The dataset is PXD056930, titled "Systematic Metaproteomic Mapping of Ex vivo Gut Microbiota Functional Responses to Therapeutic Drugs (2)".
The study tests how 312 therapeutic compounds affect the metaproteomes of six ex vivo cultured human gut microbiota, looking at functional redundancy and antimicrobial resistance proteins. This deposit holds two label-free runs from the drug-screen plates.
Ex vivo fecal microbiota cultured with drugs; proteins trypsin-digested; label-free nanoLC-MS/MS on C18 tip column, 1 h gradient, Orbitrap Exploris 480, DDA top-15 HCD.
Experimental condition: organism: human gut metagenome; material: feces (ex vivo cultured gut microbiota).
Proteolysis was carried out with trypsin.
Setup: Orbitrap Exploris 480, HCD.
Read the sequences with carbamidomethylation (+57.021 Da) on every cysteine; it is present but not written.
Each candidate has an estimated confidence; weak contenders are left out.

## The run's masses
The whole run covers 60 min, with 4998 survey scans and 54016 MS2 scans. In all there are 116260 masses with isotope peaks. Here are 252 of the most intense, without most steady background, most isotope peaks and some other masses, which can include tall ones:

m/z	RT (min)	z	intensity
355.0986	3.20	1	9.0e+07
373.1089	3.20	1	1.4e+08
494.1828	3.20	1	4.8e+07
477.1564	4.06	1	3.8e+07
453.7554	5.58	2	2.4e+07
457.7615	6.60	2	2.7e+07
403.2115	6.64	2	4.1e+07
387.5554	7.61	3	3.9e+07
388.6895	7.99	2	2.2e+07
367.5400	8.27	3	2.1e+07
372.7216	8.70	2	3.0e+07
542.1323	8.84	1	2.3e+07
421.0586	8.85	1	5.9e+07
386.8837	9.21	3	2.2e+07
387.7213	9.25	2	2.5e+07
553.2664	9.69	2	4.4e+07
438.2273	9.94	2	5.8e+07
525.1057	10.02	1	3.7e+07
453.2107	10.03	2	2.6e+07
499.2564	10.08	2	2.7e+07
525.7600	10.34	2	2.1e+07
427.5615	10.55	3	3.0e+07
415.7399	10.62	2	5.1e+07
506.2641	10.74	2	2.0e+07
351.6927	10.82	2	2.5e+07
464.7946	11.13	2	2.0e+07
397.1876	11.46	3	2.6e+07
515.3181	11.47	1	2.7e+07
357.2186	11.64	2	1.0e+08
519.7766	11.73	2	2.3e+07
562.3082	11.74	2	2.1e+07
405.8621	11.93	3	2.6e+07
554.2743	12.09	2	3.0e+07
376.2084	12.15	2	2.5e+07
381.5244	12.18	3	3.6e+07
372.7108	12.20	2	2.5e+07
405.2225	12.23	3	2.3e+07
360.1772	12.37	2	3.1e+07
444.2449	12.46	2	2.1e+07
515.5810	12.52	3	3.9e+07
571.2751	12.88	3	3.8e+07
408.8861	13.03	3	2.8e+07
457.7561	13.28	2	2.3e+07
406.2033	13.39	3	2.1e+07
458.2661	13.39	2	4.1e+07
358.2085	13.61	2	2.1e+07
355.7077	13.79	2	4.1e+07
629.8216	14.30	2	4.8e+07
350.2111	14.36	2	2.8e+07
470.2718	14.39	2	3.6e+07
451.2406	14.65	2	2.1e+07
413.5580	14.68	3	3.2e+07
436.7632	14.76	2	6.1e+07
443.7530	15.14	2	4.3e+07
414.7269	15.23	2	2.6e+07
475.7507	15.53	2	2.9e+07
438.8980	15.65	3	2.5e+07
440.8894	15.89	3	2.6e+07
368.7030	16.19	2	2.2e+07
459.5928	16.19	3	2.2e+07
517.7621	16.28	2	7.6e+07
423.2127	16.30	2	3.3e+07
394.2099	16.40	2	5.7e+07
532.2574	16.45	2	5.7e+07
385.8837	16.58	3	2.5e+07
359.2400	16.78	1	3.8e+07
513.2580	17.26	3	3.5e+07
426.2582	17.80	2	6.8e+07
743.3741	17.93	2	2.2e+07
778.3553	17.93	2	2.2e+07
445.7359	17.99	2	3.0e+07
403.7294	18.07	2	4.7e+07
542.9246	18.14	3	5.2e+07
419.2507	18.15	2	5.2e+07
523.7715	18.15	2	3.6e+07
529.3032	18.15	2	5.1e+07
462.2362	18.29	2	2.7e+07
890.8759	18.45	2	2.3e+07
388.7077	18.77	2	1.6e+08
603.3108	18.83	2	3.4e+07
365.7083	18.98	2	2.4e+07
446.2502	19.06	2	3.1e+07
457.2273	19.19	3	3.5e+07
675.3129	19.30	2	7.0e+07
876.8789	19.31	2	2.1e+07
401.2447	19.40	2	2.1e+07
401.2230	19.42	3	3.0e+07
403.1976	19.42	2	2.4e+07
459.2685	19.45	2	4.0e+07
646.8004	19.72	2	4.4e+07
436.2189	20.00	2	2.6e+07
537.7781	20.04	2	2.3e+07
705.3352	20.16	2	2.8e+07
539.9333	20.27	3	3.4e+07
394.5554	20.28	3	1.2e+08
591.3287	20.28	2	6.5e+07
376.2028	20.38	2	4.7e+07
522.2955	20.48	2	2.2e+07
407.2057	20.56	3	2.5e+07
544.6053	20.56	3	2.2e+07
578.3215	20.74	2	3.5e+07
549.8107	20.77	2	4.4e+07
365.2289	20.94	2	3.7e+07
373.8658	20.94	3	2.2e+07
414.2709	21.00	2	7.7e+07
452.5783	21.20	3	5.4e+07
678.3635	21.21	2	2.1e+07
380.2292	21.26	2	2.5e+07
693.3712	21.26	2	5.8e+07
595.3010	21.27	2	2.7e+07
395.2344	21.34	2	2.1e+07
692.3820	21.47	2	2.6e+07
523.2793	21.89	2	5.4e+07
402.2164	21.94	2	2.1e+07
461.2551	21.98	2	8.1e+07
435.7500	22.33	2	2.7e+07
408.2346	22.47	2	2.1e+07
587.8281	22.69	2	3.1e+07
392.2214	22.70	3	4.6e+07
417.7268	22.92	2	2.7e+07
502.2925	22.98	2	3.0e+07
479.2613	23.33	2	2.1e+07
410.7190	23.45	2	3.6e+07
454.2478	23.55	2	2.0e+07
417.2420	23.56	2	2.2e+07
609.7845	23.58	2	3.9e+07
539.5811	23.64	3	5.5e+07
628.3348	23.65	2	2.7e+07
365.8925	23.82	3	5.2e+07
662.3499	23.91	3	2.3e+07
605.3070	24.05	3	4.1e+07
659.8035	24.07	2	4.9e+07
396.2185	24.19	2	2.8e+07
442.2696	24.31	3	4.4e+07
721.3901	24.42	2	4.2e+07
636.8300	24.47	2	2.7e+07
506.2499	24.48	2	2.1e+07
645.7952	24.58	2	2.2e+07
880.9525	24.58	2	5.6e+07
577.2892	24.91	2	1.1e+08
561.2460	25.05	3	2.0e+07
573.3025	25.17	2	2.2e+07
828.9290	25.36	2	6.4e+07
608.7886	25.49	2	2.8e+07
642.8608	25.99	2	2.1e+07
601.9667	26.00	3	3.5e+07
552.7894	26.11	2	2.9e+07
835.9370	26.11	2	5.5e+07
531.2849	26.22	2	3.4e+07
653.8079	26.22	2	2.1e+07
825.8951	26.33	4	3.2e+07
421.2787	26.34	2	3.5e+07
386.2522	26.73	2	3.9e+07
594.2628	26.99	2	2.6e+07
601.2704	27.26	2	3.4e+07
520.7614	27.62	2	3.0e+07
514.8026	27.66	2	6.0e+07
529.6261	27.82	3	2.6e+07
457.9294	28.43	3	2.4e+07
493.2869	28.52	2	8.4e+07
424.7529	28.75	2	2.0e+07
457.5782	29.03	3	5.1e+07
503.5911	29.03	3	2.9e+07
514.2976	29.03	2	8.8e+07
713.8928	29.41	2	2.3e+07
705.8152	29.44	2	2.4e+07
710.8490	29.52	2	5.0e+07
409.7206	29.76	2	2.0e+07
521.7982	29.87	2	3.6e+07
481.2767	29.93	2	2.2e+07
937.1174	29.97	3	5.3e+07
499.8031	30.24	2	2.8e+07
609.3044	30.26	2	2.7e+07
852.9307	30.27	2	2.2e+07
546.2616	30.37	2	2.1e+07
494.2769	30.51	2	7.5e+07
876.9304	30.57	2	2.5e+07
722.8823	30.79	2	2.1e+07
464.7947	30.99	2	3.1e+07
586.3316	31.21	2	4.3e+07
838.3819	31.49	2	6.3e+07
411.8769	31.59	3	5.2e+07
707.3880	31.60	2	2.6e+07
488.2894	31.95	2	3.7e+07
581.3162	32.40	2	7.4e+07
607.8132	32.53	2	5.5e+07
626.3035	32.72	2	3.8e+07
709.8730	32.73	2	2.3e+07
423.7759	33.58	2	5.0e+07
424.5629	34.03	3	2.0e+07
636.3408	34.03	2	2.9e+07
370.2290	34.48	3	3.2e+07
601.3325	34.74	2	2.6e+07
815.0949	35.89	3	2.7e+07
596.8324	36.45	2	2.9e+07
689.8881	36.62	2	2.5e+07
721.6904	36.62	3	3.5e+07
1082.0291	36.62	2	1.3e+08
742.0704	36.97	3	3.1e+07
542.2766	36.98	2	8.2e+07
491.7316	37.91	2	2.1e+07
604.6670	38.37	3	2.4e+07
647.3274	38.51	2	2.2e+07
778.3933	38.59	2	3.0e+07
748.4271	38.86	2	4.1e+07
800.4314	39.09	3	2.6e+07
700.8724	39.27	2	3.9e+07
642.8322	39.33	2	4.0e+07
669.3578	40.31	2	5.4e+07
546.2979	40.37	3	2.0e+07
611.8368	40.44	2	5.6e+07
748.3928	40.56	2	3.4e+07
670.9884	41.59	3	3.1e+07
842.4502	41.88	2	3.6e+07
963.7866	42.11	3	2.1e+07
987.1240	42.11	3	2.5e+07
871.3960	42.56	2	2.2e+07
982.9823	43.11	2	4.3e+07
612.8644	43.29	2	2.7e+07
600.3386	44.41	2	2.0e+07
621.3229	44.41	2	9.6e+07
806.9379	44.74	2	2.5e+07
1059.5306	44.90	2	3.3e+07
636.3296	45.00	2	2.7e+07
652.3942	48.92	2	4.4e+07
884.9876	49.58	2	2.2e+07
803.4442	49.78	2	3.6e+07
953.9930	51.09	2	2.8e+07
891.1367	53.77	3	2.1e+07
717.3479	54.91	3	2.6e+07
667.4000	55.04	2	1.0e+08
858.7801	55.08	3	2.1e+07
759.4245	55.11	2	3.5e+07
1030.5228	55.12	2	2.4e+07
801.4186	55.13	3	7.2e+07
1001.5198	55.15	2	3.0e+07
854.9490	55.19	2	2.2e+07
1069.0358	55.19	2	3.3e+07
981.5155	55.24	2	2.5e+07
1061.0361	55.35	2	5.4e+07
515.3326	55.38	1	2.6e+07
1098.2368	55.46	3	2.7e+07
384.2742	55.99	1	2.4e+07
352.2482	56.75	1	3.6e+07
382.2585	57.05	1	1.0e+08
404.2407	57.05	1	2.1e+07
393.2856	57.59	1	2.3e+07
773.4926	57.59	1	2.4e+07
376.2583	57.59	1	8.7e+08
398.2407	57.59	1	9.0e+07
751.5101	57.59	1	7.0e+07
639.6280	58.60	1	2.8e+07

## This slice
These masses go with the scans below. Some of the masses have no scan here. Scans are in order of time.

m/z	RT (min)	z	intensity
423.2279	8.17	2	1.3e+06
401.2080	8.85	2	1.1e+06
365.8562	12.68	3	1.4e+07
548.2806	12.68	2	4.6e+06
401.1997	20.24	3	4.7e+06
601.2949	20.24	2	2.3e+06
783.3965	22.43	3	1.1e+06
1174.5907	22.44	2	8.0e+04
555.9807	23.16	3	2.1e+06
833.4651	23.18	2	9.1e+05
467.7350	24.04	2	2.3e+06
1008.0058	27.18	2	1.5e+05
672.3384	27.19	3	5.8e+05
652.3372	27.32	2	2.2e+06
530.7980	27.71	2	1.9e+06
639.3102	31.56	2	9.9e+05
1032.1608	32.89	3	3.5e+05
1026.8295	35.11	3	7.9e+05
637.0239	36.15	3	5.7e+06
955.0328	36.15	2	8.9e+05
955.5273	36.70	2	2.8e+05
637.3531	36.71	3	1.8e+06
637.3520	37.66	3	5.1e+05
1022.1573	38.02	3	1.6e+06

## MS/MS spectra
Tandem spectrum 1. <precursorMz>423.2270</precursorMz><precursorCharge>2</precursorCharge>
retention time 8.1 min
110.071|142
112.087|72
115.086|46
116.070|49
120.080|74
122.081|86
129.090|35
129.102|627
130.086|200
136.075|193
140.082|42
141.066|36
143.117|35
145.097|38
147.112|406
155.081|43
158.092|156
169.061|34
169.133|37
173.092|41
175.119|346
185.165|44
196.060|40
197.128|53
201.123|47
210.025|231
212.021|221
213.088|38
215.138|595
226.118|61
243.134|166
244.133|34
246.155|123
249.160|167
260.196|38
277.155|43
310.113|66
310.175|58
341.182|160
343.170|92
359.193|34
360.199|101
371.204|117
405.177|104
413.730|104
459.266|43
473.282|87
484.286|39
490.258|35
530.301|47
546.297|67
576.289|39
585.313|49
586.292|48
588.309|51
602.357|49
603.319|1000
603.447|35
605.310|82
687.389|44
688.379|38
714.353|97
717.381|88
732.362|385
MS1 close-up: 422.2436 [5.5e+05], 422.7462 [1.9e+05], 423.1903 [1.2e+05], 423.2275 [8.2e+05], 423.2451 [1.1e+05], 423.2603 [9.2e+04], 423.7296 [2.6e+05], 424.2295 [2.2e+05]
What each peak is: 175.12 is y1; 246.16 is y2; 360.20 is y3; 459.27 is y4; 546.30 is y5; 603.32 is y6; 732.36 is y7; 243.13 is b2; 158.09 is y1-NH3; 343.17 is y3-NH3; 585.31 is y6-H2O; 586.29 is y6-NH3; 714.35 is y7-H2O; 215.14 is a2; 112.09 is imm(R-NH3)
Candidates:
1. LEGSVNAR - 99%

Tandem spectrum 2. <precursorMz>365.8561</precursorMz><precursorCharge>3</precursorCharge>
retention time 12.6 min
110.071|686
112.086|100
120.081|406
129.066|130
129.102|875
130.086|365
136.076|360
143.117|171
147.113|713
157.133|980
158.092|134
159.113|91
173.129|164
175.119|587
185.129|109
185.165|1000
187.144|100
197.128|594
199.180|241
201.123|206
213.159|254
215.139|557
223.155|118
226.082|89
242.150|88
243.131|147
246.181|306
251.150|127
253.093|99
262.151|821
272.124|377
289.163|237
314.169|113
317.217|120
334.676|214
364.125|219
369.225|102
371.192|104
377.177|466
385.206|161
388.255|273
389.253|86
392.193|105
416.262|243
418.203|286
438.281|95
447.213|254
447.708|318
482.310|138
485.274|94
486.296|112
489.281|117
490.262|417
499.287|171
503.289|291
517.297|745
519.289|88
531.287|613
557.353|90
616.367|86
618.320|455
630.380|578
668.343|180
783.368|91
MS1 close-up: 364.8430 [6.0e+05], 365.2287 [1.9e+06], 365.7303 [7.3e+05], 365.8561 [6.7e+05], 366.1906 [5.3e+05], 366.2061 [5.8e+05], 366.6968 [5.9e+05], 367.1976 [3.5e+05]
What each peak is: 175.12 is y1; 289.16 is y2; 418.20 is y3; 531.29 is y4; 668.34 is y5; 334.68 is y5++; 783.37 is y6; 392.19 is y6++; 185.13 is b2; 158.09 is y1-NH3; 447.21 is y7-H2O++; 447.71 is y7-NH3++; 157.13 is a2; 110.07 is imm(H); 112.09 is imm(R-NH3)
Candidates:
1. AIQDHIENR - 99%

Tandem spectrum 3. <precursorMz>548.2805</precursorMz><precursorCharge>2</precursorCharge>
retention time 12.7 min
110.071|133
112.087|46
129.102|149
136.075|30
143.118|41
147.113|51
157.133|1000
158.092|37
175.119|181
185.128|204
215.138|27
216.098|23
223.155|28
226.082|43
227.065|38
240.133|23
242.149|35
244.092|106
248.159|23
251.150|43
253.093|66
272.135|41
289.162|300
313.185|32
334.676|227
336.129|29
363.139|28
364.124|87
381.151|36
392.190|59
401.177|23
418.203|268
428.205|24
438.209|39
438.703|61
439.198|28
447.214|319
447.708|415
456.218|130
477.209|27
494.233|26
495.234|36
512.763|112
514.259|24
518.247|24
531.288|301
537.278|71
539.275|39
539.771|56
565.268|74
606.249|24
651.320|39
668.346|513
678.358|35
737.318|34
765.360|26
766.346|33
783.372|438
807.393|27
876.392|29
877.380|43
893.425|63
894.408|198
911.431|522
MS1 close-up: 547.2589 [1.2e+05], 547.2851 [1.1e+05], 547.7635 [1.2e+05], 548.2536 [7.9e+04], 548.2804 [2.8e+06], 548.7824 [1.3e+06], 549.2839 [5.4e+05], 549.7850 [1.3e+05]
Same neutral mass as scan 2, at another charge and at about the same time. The peaks in common include that scan's y1, y2, y3, y4, y5, y5++, y6 and y6++.
What each peak is: 175.12 is y1; 289.16 is y2; 418.20 is y3; 531.29 is y4; 668.35 is y5; 334.68 is y5++; 783.37 is y6; 392.19 is y6++; 911.43 is y7; 456.22 is y7++; 512.76 is y8++; 185.13 is b2; 313.19 is b3; 565.27 is b5; 678.36 is b6; 807.39 is b7; 158.09 is y1-NH3; 272.14 is y2-NH3; 401.18 is y3-NH3; 514.26 is y4-NH3; 651.32 is y5-NH3; 765.36 is y6-H2O; 766.35 is y6-NH3; 893.43 is y7-H2O; 894.41 is y7-NH3; 447.21 is y7-H2O++; 447.71 is y7-NH3++; 157.13 is a2; 537.28 is a5; 539.28 is prec-H2O++; 539.77 is prec-NH3++; 216.10 is internal QD-CO; 223.16 is internal HI-CO; 242.15 is internal IQ; 244.09 is internal QD; 251.15 is internal HI; 253.09 is internal DH; 381.15 is internal QDH; 494.23 is internal IQDH; 110.07 is imm(H); 112.09 is imm(R-NH3)
Candidates:
1. AIQDHIENR - 99%

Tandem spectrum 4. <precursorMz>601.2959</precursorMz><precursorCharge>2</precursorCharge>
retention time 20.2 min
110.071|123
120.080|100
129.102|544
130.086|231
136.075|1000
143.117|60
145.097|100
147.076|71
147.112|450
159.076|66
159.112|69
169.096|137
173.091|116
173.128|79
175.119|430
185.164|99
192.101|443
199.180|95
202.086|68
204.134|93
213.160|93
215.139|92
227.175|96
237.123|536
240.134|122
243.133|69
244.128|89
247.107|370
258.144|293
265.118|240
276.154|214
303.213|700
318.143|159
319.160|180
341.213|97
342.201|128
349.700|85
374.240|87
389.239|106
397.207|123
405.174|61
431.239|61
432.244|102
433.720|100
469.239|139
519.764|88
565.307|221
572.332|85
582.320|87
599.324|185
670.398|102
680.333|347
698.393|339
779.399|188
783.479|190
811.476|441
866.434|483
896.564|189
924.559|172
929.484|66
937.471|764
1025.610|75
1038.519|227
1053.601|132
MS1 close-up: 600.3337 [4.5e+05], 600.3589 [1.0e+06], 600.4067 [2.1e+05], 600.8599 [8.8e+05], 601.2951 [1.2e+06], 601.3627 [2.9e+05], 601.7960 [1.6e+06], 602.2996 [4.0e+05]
What each peak is: 175.12 is y1; 303.21 is y2; 565.31 is y4; 680.33 is y5; 779.40 is y6; 866.43 is y7; 433.72 is y7++; 937.47 is y8; 469.24 is y8++; 1038.52 is y9; 519.76 is y9++; 265.12 is b2; 247.11 is b2-H2O; 318.14 is b3-H2O; 405.17 is b4-H2O; 237.12 is a2; 145.10 is internal TA-CO; 159.08 is internal AS; 173.09 is internal TA; 240.13 is internal ASV-H2O; 244.13 is internal DK; 258.14 is internal ASV; 120.08 is imm(F); 136.08 is imm(Y)
Candidates:
1. YTASVDFDKR - 99%

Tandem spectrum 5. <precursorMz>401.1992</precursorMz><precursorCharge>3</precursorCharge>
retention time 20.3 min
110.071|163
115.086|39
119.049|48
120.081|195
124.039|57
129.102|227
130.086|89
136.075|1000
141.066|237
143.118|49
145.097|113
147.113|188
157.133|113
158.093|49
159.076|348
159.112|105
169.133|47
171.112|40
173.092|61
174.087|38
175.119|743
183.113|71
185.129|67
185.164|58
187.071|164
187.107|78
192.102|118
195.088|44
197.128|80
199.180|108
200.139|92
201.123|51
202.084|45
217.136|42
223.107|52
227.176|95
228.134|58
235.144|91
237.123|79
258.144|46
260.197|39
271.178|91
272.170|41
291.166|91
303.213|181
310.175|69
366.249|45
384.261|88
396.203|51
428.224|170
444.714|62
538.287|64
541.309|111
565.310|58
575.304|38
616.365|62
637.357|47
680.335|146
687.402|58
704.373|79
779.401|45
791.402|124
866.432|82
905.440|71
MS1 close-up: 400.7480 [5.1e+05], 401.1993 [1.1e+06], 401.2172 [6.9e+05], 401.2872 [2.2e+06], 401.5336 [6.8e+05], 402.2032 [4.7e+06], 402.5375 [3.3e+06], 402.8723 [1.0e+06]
Same neutral mass as scan 4, at another charge and at about the same time. Shared peaks include that scan's y1, y2, y4, y5, y6 and y7.
What each peak is: 175.12 is y1; 303.21 is y2; 565.31 is y4; 680.34 is y5; 779.40 is y6; 866.43 is y7; 158.09 is y1-NH3; 237.12 is a2; 258.14 is internal ASV; 120.08 is imm(F); 136.08 is imm(Y)
Candidates:
1. YTASVDFDKR - 99%

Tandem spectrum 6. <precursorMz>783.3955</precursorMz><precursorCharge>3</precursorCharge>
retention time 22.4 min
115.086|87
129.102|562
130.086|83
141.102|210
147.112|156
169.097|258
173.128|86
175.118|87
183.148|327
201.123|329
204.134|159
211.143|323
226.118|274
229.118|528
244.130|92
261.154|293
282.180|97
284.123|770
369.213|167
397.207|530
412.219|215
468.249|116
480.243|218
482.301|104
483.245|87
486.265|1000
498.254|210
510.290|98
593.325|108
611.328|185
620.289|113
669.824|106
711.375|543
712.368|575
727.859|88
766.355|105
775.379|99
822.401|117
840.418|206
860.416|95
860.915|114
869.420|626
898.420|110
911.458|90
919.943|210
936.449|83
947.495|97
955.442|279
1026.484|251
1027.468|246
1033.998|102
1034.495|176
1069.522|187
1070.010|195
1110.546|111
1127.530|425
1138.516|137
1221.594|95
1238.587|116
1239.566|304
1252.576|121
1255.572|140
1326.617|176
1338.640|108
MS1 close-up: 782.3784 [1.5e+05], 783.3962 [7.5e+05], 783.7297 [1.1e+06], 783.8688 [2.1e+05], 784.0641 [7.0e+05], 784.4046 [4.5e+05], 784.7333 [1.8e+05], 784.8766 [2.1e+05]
What each peak is: 147.11 is y1; 204.13 is y2; 261.15 is y3; 486.27 is y5; 711.38 is y7; 840.42 is y8; 955.44 is y9; 1026.48 is y10; 1127.53 is y11; 1326.62 is y13; 727.86 is y14++; 869.42 is y17++; 919.94 is y18++; 1034.00 is y20++; 1069.52 is y21++; 211.14 is b2; 282.18 is b3; 397.21 is b4; 510.29 is b5; 129.10 is y1-H2O; 130.09 is y1-NH3; 244.13 is y3-NH3; 822.40 is y8-H2O; 860.42 is y17-H2O++; 860.92 is y17-NH3++; 593.33 is b6-H2O; 183.15 is a2; 369.21 is a4; 141.10 is internal PA-CO; 169.10 is internal PA; 201.12 is internal DL-CO; 226.12 is internal PQ; 229.12 is internal DL; 284.12 is internal PAD; 412.22 is internal PADK; 498.25 is internal PADLT; 1034.50 is y20++ 13C
Candidates:
1. LPADLTPADKAQTADEPQPQGGK - 99%

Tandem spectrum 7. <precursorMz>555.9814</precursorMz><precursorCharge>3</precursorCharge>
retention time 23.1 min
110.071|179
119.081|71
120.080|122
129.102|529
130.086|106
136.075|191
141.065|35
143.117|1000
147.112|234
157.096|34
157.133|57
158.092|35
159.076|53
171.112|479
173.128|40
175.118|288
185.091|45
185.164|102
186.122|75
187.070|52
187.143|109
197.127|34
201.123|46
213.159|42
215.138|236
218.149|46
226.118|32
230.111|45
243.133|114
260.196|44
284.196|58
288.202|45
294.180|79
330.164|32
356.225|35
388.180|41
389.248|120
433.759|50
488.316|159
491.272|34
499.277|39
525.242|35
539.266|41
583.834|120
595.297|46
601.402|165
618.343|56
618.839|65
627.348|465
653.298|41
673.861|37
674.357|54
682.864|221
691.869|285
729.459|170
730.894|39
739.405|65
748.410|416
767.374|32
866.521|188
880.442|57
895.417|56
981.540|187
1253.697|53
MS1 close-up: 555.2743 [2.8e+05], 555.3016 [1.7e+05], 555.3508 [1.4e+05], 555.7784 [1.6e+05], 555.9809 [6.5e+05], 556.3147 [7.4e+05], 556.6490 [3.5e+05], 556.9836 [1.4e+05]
What each peak is: 175.12 is y1; 288.20 is y2; 389.25 is y3; 488.32 is y4; 601.40 is y5; 729.46 is y6; 866.52 is y7; 433.76 is y7++; 981.54 is y8; 491.27 is y8++; 583.83 is y10++; 1253.70 is y11; 627.35 is y11++; 691.87 is y12++; 748.41 is y13++; 499.28 is y13+++; 171.11 is b2; 284.20 is b3; 158.09 is y1-NH3; 186.12 is y3-H2O++; 356.23 is y6-H2O++; 618.34 is y11-H2O++; 618.84 is y11-NH3++; 682.86 is y12-H2O++; 739.41 is y13-H2O++; 143.12 is a2; 173.13 is internal VT-CO; 185.16 is internal VL-CO; 187.14 is internal TL-CO; 197.13 is internal TL-H2O; 201.12 is internal VT; 213.16 is internal VL; 215.14 is internal TL; 243.13 is internal LE; 330.16 is internal LES; 388.18 is internal SGKD; 110.07 is imm(H)
Candidates:
1. AVLESGKDHQIVTLR - 99%

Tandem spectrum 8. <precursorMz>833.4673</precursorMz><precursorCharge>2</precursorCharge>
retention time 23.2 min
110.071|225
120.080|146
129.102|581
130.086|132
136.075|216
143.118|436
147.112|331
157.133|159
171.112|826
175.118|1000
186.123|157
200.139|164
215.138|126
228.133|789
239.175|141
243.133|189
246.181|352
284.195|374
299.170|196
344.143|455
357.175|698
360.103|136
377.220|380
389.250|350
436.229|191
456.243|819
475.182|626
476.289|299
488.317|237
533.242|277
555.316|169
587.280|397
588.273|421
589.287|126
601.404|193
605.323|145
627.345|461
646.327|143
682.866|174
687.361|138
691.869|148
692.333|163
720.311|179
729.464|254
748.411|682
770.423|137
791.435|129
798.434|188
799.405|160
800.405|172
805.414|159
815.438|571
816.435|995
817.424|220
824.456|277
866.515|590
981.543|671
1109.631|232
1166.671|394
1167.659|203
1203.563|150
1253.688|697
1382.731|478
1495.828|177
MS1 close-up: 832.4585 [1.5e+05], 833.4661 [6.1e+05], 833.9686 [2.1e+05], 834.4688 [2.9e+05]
Same neutral mass as scan 7, at another charge and at about the same time. The peaks in common include that scan's y5, y6, y7, y8, y11, y11++, y12++ and y13++.
What each peak is: 175.12 is y1; 389.25 is y3; 488.32 is y4; 601.40 is y5; 729.46 is y6; 866.52 is y7; 981.54 is y8; 1109.63 is y9; 555.32 is y9++; 1166.67 is y10; 1253.69 is y11; 627.35 is y11++; 1382.73 is y12; 691.87 is y12++; 1495.83 is y13; 748.41 is y13++; 171.11 is b2; 284.20 is b3; 800.41 is b8; 682.87 is y12-H2O++; 143.12 is a2; 824.46 is prec-H2O++; 186.12 is internal GK; 215.14 is internal TL; 243.13 is internal LE; 110.07 is imm(H)
Candidates:
1. AVLESGKDHQIVTLR - 99%

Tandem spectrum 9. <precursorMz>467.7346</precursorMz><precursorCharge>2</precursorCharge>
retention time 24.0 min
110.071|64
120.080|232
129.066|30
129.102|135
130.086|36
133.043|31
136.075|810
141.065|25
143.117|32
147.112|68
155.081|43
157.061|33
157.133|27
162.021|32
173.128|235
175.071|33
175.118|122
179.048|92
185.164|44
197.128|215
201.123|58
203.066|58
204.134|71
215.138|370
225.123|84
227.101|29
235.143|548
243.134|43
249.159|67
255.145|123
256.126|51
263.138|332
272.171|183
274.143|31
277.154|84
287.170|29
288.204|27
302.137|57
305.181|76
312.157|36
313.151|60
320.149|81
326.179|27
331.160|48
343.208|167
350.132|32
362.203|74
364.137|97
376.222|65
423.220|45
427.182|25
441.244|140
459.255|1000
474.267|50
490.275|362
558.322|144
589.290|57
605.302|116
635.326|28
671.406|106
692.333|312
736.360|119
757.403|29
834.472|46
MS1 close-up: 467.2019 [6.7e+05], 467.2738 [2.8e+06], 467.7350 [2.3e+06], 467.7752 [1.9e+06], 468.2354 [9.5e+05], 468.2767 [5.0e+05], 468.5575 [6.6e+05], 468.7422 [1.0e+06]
What each peak is: 175.12 is y1; 272.17 is y2; 343.21 is y3; 490.28 is y4; 605.30 is y5; 692.33 is y6; 243.13 is b2; 255.15 is y2-NH3; 326.18 is y3-NH3; 225.12 is b2-H2O; 312.16 is b3-H2O; 427.18 is b4-H2O; 215.14 is a2; 350.13 is internal SDF; 120.08 is imm(F)
Candidates:
1. ELSDFAPR - 99%
Probably co-isolated: VYLVPGTGK/2 at m/z 467.27, with 147.11 is y1; 204.13 is y2; 263.14 is b2; 305.18 is y3; 362.20 is y4; 376.22 is b3; 459.26 is y5; 558.32 is y6; 671.41 is y7; 834.47 is y8

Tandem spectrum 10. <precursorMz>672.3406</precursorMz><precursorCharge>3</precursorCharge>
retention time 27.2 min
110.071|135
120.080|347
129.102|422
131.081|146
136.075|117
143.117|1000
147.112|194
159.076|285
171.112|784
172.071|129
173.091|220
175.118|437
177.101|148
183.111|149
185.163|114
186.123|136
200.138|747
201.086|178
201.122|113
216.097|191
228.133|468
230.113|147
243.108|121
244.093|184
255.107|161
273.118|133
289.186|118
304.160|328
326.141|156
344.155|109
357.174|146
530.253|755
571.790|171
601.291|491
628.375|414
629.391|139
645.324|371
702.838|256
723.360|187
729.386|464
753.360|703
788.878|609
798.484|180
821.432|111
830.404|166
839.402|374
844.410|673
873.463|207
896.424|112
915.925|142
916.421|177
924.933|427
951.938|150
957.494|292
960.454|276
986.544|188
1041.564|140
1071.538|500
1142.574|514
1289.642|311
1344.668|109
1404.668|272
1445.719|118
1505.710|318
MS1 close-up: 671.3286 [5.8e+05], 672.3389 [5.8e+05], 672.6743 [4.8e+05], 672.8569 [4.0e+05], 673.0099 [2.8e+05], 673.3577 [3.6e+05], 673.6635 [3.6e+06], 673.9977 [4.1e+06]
What each peak is: 175.12 is y1; 628.38 is y5; 798.48 is y7; 1041.56 is y9; 1344.67 is y12; 1445.72 is y13; 723.36 is y13++; 228.13 is b2; 357.17 is b3; 273.12 is y2-NH3; 200.14 is a2
Candidates:
1. NLENVTSSENEGLPLKDR - 90%

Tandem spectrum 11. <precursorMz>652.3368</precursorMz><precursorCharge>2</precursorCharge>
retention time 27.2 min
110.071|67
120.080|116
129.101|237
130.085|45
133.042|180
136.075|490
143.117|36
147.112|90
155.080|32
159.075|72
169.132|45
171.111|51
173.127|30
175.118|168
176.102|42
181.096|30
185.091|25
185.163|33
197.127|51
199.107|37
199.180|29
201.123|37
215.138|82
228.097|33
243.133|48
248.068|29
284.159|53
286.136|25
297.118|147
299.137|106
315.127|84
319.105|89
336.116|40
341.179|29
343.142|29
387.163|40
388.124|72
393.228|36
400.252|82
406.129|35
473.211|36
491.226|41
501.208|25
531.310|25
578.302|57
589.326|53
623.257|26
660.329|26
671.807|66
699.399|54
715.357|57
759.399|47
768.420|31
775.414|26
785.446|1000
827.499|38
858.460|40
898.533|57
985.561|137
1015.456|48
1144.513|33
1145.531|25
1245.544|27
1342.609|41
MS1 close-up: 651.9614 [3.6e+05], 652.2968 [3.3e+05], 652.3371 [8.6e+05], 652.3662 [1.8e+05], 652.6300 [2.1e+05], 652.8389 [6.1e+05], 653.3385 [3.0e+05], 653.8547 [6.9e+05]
What each peak is: 175.12 is y1; 589.33 is y5; 785.45 is y7; 393.23 is y7++; 898.53 is y8; 985.56 is y9; 159.08 is b2; 319.11 is b3; 768.42 is y7-NH3; 388.12 is b4-H2O; 501.21 is b5-H2O; 284.16 is internal PVS; 133.04 is imm(C(cam))
Candidates:
1. TGCSIPVSVVER - 99%
Probably co-isolated: YYDGLPTEGNEHGQAFR/3 at m/z 651.96, with 578.30 is y5; 715.36 is y6; 1144.51 is y10; 1342.61 is y12

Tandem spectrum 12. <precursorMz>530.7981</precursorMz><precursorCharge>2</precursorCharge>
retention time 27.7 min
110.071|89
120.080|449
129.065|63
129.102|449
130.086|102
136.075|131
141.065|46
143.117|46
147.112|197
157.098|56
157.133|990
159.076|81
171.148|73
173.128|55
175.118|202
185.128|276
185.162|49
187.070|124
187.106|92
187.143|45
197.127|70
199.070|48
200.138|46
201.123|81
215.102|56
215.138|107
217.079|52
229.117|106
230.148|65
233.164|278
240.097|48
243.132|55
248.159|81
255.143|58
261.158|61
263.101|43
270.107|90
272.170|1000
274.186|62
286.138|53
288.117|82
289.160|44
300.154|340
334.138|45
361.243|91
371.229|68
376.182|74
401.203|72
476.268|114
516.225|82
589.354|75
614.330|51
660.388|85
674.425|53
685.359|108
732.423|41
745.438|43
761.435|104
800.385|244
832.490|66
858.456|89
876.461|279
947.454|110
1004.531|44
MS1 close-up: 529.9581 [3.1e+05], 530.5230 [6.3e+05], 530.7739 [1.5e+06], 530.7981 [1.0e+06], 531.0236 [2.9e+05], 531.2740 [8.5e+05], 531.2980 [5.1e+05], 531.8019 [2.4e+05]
What each peak is: 147.11 is y1; 248.16 is y2; 361.24 is y3; 476.27 is y4; 589.35 is y5; 660.39 is y6; 761.44 is y7; 876.46 is y8; 185.13 is b2; 300.15 is b3; 401.20 is b4; 129.10 is y1-H2O; 130.09 is y1-NH3; 230.15 is y2-H2O; 858.46 is y8-H2O; 157.13 is a2; 270.11 is internal DTA-H2O; 288.12 is internal DTA
Candidates:
1. AIDTAIDLTK - 99%

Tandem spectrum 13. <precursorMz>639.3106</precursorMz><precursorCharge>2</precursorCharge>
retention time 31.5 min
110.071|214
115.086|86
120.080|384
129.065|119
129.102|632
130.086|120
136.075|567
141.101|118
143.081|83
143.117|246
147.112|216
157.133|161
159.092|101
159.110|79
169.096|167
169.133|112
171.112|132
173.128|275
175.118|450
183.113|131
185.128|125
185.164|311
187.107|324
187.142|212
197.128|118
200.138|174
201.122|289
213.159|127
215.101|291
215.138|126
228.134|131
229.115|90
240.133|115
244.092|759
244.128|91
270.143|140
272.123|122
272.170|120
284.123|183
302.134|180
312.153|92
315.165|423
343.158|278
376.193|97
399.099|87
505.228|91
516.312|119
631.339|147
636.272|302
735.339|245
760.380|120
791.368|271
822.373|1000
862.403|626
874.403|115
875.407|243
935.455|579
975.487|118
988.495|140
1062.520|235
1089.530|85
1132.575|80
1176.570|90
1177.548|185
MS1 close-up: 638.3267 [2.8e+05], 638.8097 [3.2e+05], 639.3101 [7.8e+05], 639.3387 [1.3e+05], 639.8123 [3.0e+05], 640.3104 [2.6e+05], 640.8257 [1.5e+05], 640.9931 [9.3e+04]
What each peak is: 175.12 is y1; 376.19 is y3; 505.23 is y4; 636.27 is y5; 735.34 is y6; 822.37 is y7; 935.46 is y8; 129.07 is b2; 244.09 is b3; 343.16 is b4; 315.17 is a4; 272.12 is internal GDV
Candidates:
1. AGDVISVMENSR - 99%

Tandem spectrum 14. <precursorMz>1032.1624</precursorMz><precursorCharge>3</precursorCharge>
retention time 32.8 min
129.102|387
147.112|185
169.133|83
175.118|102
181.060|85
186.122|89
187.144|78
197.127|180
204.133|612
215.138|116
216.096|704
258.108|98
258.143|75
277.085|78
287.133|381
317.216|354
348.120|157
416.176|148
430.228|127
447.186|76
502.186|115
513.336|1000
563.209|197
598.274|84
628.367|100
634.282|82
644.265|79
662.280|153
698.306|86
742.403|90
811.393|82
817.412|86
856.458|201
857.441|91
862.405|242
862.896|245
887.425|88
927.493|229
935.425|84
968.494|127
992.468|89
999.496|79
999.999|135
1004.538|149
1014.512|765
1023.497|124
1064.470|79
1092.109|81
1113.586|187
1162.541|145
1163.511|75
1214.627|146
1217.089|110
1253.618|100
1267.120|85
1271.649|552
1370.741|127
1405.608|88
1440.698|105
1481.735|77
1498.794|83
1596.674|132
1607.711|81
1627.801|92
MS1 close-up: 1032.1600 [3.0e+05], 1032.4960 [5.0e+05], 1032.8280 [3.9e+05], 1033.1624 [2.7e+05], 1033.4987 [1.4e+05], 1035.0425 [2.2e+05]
What each peak is: none
Candidates: unassigned

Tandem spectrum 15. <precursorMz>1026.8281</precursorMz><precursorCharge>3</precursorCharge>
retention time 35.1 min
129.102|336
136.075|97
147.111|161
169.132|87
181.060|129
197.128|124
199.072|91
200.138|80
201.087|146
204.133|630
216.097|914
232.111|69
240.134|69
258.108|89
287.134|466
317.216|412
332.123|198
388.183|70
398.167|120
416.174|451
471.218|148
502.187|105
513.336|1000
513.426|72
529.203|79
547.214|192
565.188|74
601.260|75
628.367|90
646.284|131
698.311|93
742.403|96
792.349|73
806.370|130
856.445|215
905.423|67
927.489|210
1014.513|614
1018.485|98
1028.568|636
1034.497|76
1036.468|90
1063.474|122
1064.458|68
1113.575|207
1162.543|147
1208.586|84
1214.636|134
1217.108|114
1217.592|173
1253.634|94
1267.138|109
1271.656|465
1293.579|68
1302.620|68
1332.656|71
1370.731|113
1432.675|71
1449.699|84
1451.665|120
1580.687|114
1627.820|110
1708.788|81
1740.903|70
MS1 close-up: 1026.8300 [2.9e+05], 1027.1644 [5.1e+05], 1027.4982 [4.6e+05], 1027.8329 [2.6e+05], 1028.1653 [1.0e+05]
What each peak is: none
Candidates: no reliable match

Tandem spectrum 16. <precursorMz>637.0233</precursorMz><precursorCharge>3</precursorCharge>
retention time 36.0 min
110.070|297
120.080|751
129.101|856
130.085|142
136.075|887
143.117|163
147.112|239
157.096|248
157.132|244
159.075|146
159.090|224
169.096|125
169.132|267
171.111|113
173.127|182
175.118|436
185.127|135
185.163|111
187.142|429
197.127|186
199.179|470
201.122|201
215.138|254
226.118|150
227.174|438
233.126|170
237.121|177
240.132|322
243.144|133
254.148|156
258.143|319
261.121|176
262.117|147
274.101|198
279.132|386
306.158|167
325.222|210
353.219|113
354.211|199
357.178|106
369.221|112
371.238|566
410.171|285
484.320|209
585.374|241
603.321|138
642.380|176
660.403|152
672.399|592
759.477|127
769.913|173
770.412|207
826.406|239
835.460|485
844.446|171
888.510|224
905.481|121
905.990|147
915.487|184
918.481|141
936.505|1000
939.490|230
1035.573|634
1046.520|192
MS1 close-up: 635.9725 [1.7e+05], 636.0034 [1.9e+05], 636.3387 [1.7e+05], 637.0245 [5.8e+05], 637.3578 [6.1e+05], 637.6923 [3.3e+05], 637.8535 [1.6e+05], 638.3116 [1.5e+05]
What each peak is: 175.12 is y1; 371.24 is y3; 484.32 is y4; 672.40 is y6; 835.46 is y7; 936.51 is y8; 1035.57 is y9; 905.48 is y16++; 157.10 is b2; 258.14 is b3; 769.91 is b14++; 354.21 is y3-NH3; 240.13 is b3-H2O; 353.22 is b4-H2O; 129.10 is a2; 159.08 is internal GT; 169.13 is internal PV-CO; 173.13 is internal VT-CO; 187.14 is internal TI-CO; 197.13 is internal PV; 201.12 is internal VT; 215.14 is internal TI; 243.14 is internal NK; 262.12 is internal FN; 120.08 is imm(F); 136.08 is imm(Y); 770.41 is b14++ 13C; 905.99 is y16++ 13C
Candidates:
1. VGTIFNNKVTYSTLPVR - 99%

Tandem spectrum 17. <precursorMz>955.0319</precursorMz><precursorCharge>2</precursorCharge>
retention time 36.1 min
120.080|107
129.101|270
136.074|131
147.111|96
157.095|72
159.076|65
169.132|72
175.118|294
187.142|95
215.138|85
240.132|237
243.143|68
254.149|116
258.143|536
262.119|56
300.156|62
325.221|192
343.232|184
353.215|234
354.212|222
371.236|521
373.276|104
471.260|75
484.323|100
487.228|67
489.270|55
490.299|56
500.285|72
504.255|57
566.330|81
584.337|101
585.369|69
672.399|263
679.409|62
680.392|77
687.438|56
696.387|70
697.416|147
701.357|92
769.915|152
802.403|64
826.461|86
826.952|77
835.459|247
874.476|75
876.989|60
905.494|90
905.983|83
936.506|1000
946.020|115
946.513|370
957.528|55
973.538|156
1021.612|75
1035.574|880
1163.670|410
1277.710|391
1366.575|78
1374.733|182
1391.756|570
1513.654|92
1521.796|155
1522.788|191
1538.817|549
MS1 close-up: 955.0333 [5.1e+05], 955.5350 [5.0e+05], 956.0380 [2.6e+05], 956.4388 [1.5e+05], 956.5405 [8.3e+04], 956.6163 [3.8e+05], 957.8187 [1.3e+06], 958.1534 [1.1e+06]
Same neutral mass as scan 16, in a different charge state and at about the same time. Recurring here: scan 16's y1, y3, y4, y6, y7, y8, y9 and y16++.
What each peak is: 175.12 is y1; 371.24 is y3; 484.32 is y4; 585.37 is y5; 672.40 is y6; 835.46 is y7; 936.51 is y8; 1035.57 is y9; 1163.67 is y10; 1277.71 is y11; 1391.76 is y12; 696.39 is y12++; 826.46 is y14++; 876.99 is y15++; 905.49 is y16++; 157.10 is b2; 258.14 is b3; 874.48 is b8; 973.54 is b9; 1538.82 is b14; 769.92 is b14++; 354.21 is y3-NH3; 1374.73 is y12-NH3; 240.13 is b3-H2O; 353.22 is b4-H2O; 500.29 is b5-H2O; 1521.80 is b14-NH3; 129.10 is a2; 946.02 is prec-H2O++; 946.51 is prec-NH3++; 159.08 is internal GT; 187.14 is internal TI-CO; 215.14 is internal TI; 243.14 is internal NK; 262.12 is internal FN; 504.26 is internal FNNK; 120.08 is imm(F); 136.07 is imm(Y); 1522.79 is b14-NH3 13C
Candidates:
1. VGTIFNNKVTYSTLPVR - 99%

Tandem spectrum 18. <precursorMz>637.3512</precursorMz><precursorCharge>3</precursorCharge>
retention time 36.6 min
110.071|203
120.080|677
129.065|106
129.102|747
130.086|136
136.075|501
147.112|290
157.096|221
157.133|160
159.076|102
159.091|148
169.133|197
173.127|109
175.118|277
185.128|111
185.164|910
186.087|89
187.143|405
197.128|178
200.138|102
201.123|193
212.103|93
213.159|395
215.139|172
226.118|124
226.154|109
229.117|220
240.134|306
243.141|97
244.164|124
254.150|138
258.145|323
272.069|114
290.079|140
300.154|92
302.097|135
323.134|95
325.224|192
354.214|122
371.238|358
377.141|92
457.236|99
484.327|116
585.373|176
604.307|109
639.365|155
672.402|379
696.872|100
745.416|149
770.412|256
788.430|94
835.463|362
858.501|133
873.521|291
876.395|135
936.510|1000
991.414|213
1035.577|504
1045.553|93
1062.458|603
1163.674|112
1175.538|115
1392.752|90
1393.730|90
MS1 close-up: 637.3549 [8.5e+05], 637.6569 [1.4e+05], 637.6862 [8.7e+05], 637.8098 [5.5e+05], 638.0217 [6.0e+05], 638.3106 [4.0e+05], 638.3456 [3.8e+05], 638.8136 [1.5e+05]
Compared with scan 17, this peptide measures about 0.98 Da heavier. The peaks in common include scan 17's y3, y4, y5, y6, y7, y8, y9 and y10. Shifted by that mass, divided by the ion's charge: scan 17's b14++ to 770.41, y12 to 1392.75, y12++ to 696.87.
What each peak is: 175.12 is y1; 371.24 is y3; 484.33 is y4; 585.37 is y5; 672.40 is y6; 835.46 is y7; 936.51 is y8; 1035.58 is y9; 1163.67 is y10; 639.37 is y11++; 1392.75 is y12; 696.87 is y12++; 157.10 is b2; 258.15 is b3; 770.41 is b14++; 354.21 is y3-NH3; 240.13 is b3-H2O; 129.10 is a2; 159.08 is internal GT; 169.13 is internal PV-CO; 173.13 is internal VT-CO; 187.14 is internal TI-CO; 197.13 is internal PV; 201.12 is internal VT; 215.14 is internal TI; 377.14 is internal FN[+0.9840]N; 457.24 is internal N[+0.9840]NKV; 120.08 is imm(F); 136.08 is imm(Y)
Candidates:
1. VGTIFN[+0.9840]NKVTYSTLPVR - 90%
2. VGTIFNN[+0.9840]KVTYSTLPVR - 5%
The doubt is over which residue is modified.

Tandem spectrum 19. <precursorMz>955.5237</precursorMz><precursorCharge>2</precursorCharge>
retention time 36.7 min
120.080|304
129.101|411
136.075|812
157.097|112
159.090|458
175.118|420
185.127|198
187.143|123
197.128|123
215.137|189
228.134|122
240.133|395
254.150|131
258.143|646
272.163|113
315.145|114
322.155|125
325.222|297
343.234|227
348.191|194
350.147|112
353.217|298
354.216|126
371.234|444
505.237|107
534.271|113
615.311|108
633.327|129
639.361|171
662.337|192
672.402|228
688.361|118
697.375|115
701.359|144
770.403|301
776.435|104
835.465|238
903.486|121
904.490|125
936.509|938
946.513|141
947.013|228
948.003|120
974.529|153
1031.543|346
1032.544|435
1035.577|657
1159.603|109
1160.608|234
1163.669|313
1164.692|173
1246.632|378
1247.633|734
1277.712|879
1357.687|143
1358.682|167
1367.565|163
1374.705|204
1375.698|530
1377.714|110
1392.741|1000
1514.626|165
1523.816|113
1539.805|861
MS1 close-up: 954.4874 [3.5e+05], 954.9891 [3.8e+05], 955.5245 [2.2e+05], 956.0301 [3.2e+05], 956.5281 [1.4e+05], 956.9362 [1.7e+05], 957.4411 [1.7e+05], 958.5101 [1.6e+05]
The same neutral mass as scan 18, in a different charge state and at about the same time. The peaks in common include that scan's y1, y6, y7, y8, y9, y10, y11++ and y12.
What each peak is: 175.12 is y1; 672.40 is y6; 835.47 is y7; 936.51 is y8; 1035.58 is y9; 1163.67 is y10; 1277.71 is y11; 639.36 is y11++; 1392.74 is y12; 157.10 is b2; 258.14 is b3; 633.33 is b6; 974.53 is b9; 1539.81 is b14; 770.40 is b14++; 354.22 is y3-NH3; 688.36 is y12-NH3++; 240.13 is b3-H2O; 353.22 is b4-H2O; 615.31 is b6-H2O; 129.10 is a2; 946.51 is prec-H2O++; 947.01 is prec-NH3++; 187.14 is internal TI-CO; 197.13 is internal PV; 215.14 is internal TI; 505.24 is internal FN[+0.9840]NK; 120.08 is imm(F); 136.08 is imm(Y)
Candidates:
1. VGTIFN[+0.9840]NKVTYSTLPVR - 99%

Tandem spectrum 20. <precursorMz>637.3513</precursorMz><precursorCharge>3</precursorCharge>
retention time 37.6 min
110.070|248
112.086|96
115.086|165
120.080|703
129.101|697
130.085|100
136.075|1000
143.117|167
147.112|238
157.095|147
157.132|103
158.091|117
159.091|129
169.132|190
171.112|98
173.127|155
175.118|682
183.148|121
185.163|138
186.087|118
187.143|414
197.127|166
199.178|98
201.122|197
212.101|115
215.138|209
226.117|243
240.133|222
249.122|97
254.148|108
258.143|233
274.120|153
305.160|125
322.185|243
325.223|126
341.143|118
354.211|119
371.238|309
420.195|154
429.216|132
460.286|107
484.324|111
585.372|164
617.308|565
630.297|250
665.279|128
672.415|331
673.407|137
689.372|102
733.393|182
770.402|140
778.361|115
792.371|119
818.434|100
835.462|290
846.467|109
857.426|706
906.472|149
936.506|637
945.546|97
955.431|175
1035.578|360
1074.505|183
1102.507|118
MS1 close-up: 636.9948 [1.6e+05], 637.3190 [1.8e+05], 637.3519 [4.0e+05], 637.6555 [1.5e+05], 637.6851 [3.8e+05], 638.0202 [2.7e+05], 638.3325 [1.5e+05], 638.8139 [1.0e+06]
Same precursor as scan 18. Shared peaks include scan 18's b14++, y1, y3, y4, y5, y7, y8 and y9.
What each peak is: 175.12 is y1; 371.24 is y3; 484.32 is y4; 585.37 is y5; 835.46 is y7; 936.51 is y8; 1035.58 is y9; 157.10 is b2; 258.14 is b3; 770.40 is b14++; 158.09 is y1-NH3; 354.21 is y3-NH3; 818.43 is y7-NH3; 240.13 is b3-H2O; 129.10 is a2; 169.13 is internal PV-CO; 173.13 is internal VT-CO; 187.14 is internal TI-CO; 197.13 is internal PV; 201.12 is internal VT; 215.14 is internal TI; 112.09 is imm(R-NH3); 120.08 is imm(F); 136.08 is imm(Y)
Candidates:
1. VGTIFN[+0.9840]NKVTYSTLPVR - 55%
2. VGTIFNN[+0.9840]KVTYSTLPVR - 40%
The doubt is over which residue is modified.

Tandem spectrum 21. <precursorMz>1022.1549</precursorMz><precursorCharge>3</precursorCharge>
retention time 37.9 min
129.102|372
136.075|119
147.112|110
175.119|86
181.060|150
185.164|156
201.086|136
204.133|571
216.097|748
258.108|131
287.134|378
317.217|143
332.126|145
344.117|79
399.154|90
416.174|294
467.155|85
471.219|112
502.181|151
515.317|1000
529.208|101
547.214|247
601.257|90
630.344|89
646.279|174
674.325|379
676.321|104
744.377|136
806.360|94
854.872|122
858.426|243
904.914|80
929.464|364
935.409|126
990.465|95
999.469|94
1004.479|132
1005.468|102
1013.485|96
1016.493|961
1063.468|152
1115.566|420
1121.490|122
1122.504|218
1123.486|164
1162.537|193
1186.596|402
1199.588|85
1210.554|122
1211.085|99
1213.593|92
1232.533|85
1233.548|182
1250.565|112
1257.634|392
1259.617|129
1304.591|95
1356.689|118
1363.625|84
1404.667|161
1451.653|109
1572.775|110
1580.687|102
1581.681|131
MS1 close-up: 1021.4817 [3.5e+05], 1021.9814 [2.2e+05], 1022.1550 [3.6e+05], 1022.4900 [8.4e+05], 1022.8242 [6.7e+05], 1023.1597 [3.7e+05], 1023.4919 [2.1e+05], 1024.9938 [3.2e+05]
What each peak is: 147.11 is y1; 204.13 is y2; 317.22 is y3; 515.32 is y5; 630.34 is y6; 744.38 is y7; 858.43 is y8; 929.46 is y9; 1016.49 is y10; 1115.57 is y11; 1186.60 is y12; 1257.63 is y13; 1356.69 is y14; 1259.62 is y24++; 216.10 is b2; 287.13 is b3; 416.17 is b4; 547.21 is b5; 646.28 is b6; 1451.65 is b13; 1580.69 is b14; 854.87 is b15++; 129.10 is y1-H2O; 999.47 is y10-NH3; 399.15 is b4-NH3; 529.21 is b5-H2O; 201.09 is internal AE; 258.11 is internal EQ; 332.13 is internal AEM; 344.12 is internal NND; 136.08 is imm(Y); 1581.68 is b14 13C
Candidates:
1. SQAEMVGDNYDKIEQVAAVSANNDPTIGK - 99%

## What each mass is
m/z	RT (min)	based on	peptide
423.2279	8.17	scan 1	LEGSVNAR
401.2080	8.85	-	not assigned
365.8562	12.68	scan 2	AIQDHIENR
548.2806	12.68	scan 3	AIQDHIENR
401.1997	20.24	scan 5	YTASVDFDKR
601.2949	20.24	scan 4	YTASVDFDKR
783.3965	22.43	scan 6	LPADLTPADKAQTADEPQPQGGK
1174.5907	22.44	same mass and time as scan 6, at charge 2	LPADLTPADKAQTADEPQPQGGK
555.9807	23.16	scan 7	AVLESGKDHQIVTLR
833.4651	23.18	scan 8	AVLESGKDHQIVTLR
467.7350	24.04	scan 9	ELSDFAPR
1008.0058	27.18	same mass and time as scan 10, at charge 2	NLENVTSSENEGLPLKDR
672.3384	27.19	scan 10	NLENVTSSENEGLPLKDR
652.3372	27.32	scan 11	TGCSIPVSVVER
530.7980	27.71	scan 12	AIDTAIDLTK
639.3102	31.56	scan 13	AGDVISVMENSR
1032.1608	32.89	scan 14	not assigned
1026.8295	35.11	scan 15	not assigned
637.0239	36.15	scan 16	VGTIFNNKVTYSTLPVR
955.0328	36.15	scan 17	VGTIFNNKVTYSTLPVR
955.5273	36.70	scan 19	VGTIFN[+0.9840]NKVTYSTLPVR
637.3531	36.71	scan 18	VGTIFN[+0.9840]NKVTYSTLPVR (site uncertain)
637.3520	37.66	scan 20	VGTIFN[+0.9840]NKVTYSTLPVR (site uncertain)
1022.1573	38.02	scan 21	SQAEMVGDNYDKIEQVAAVSANNDPTIGK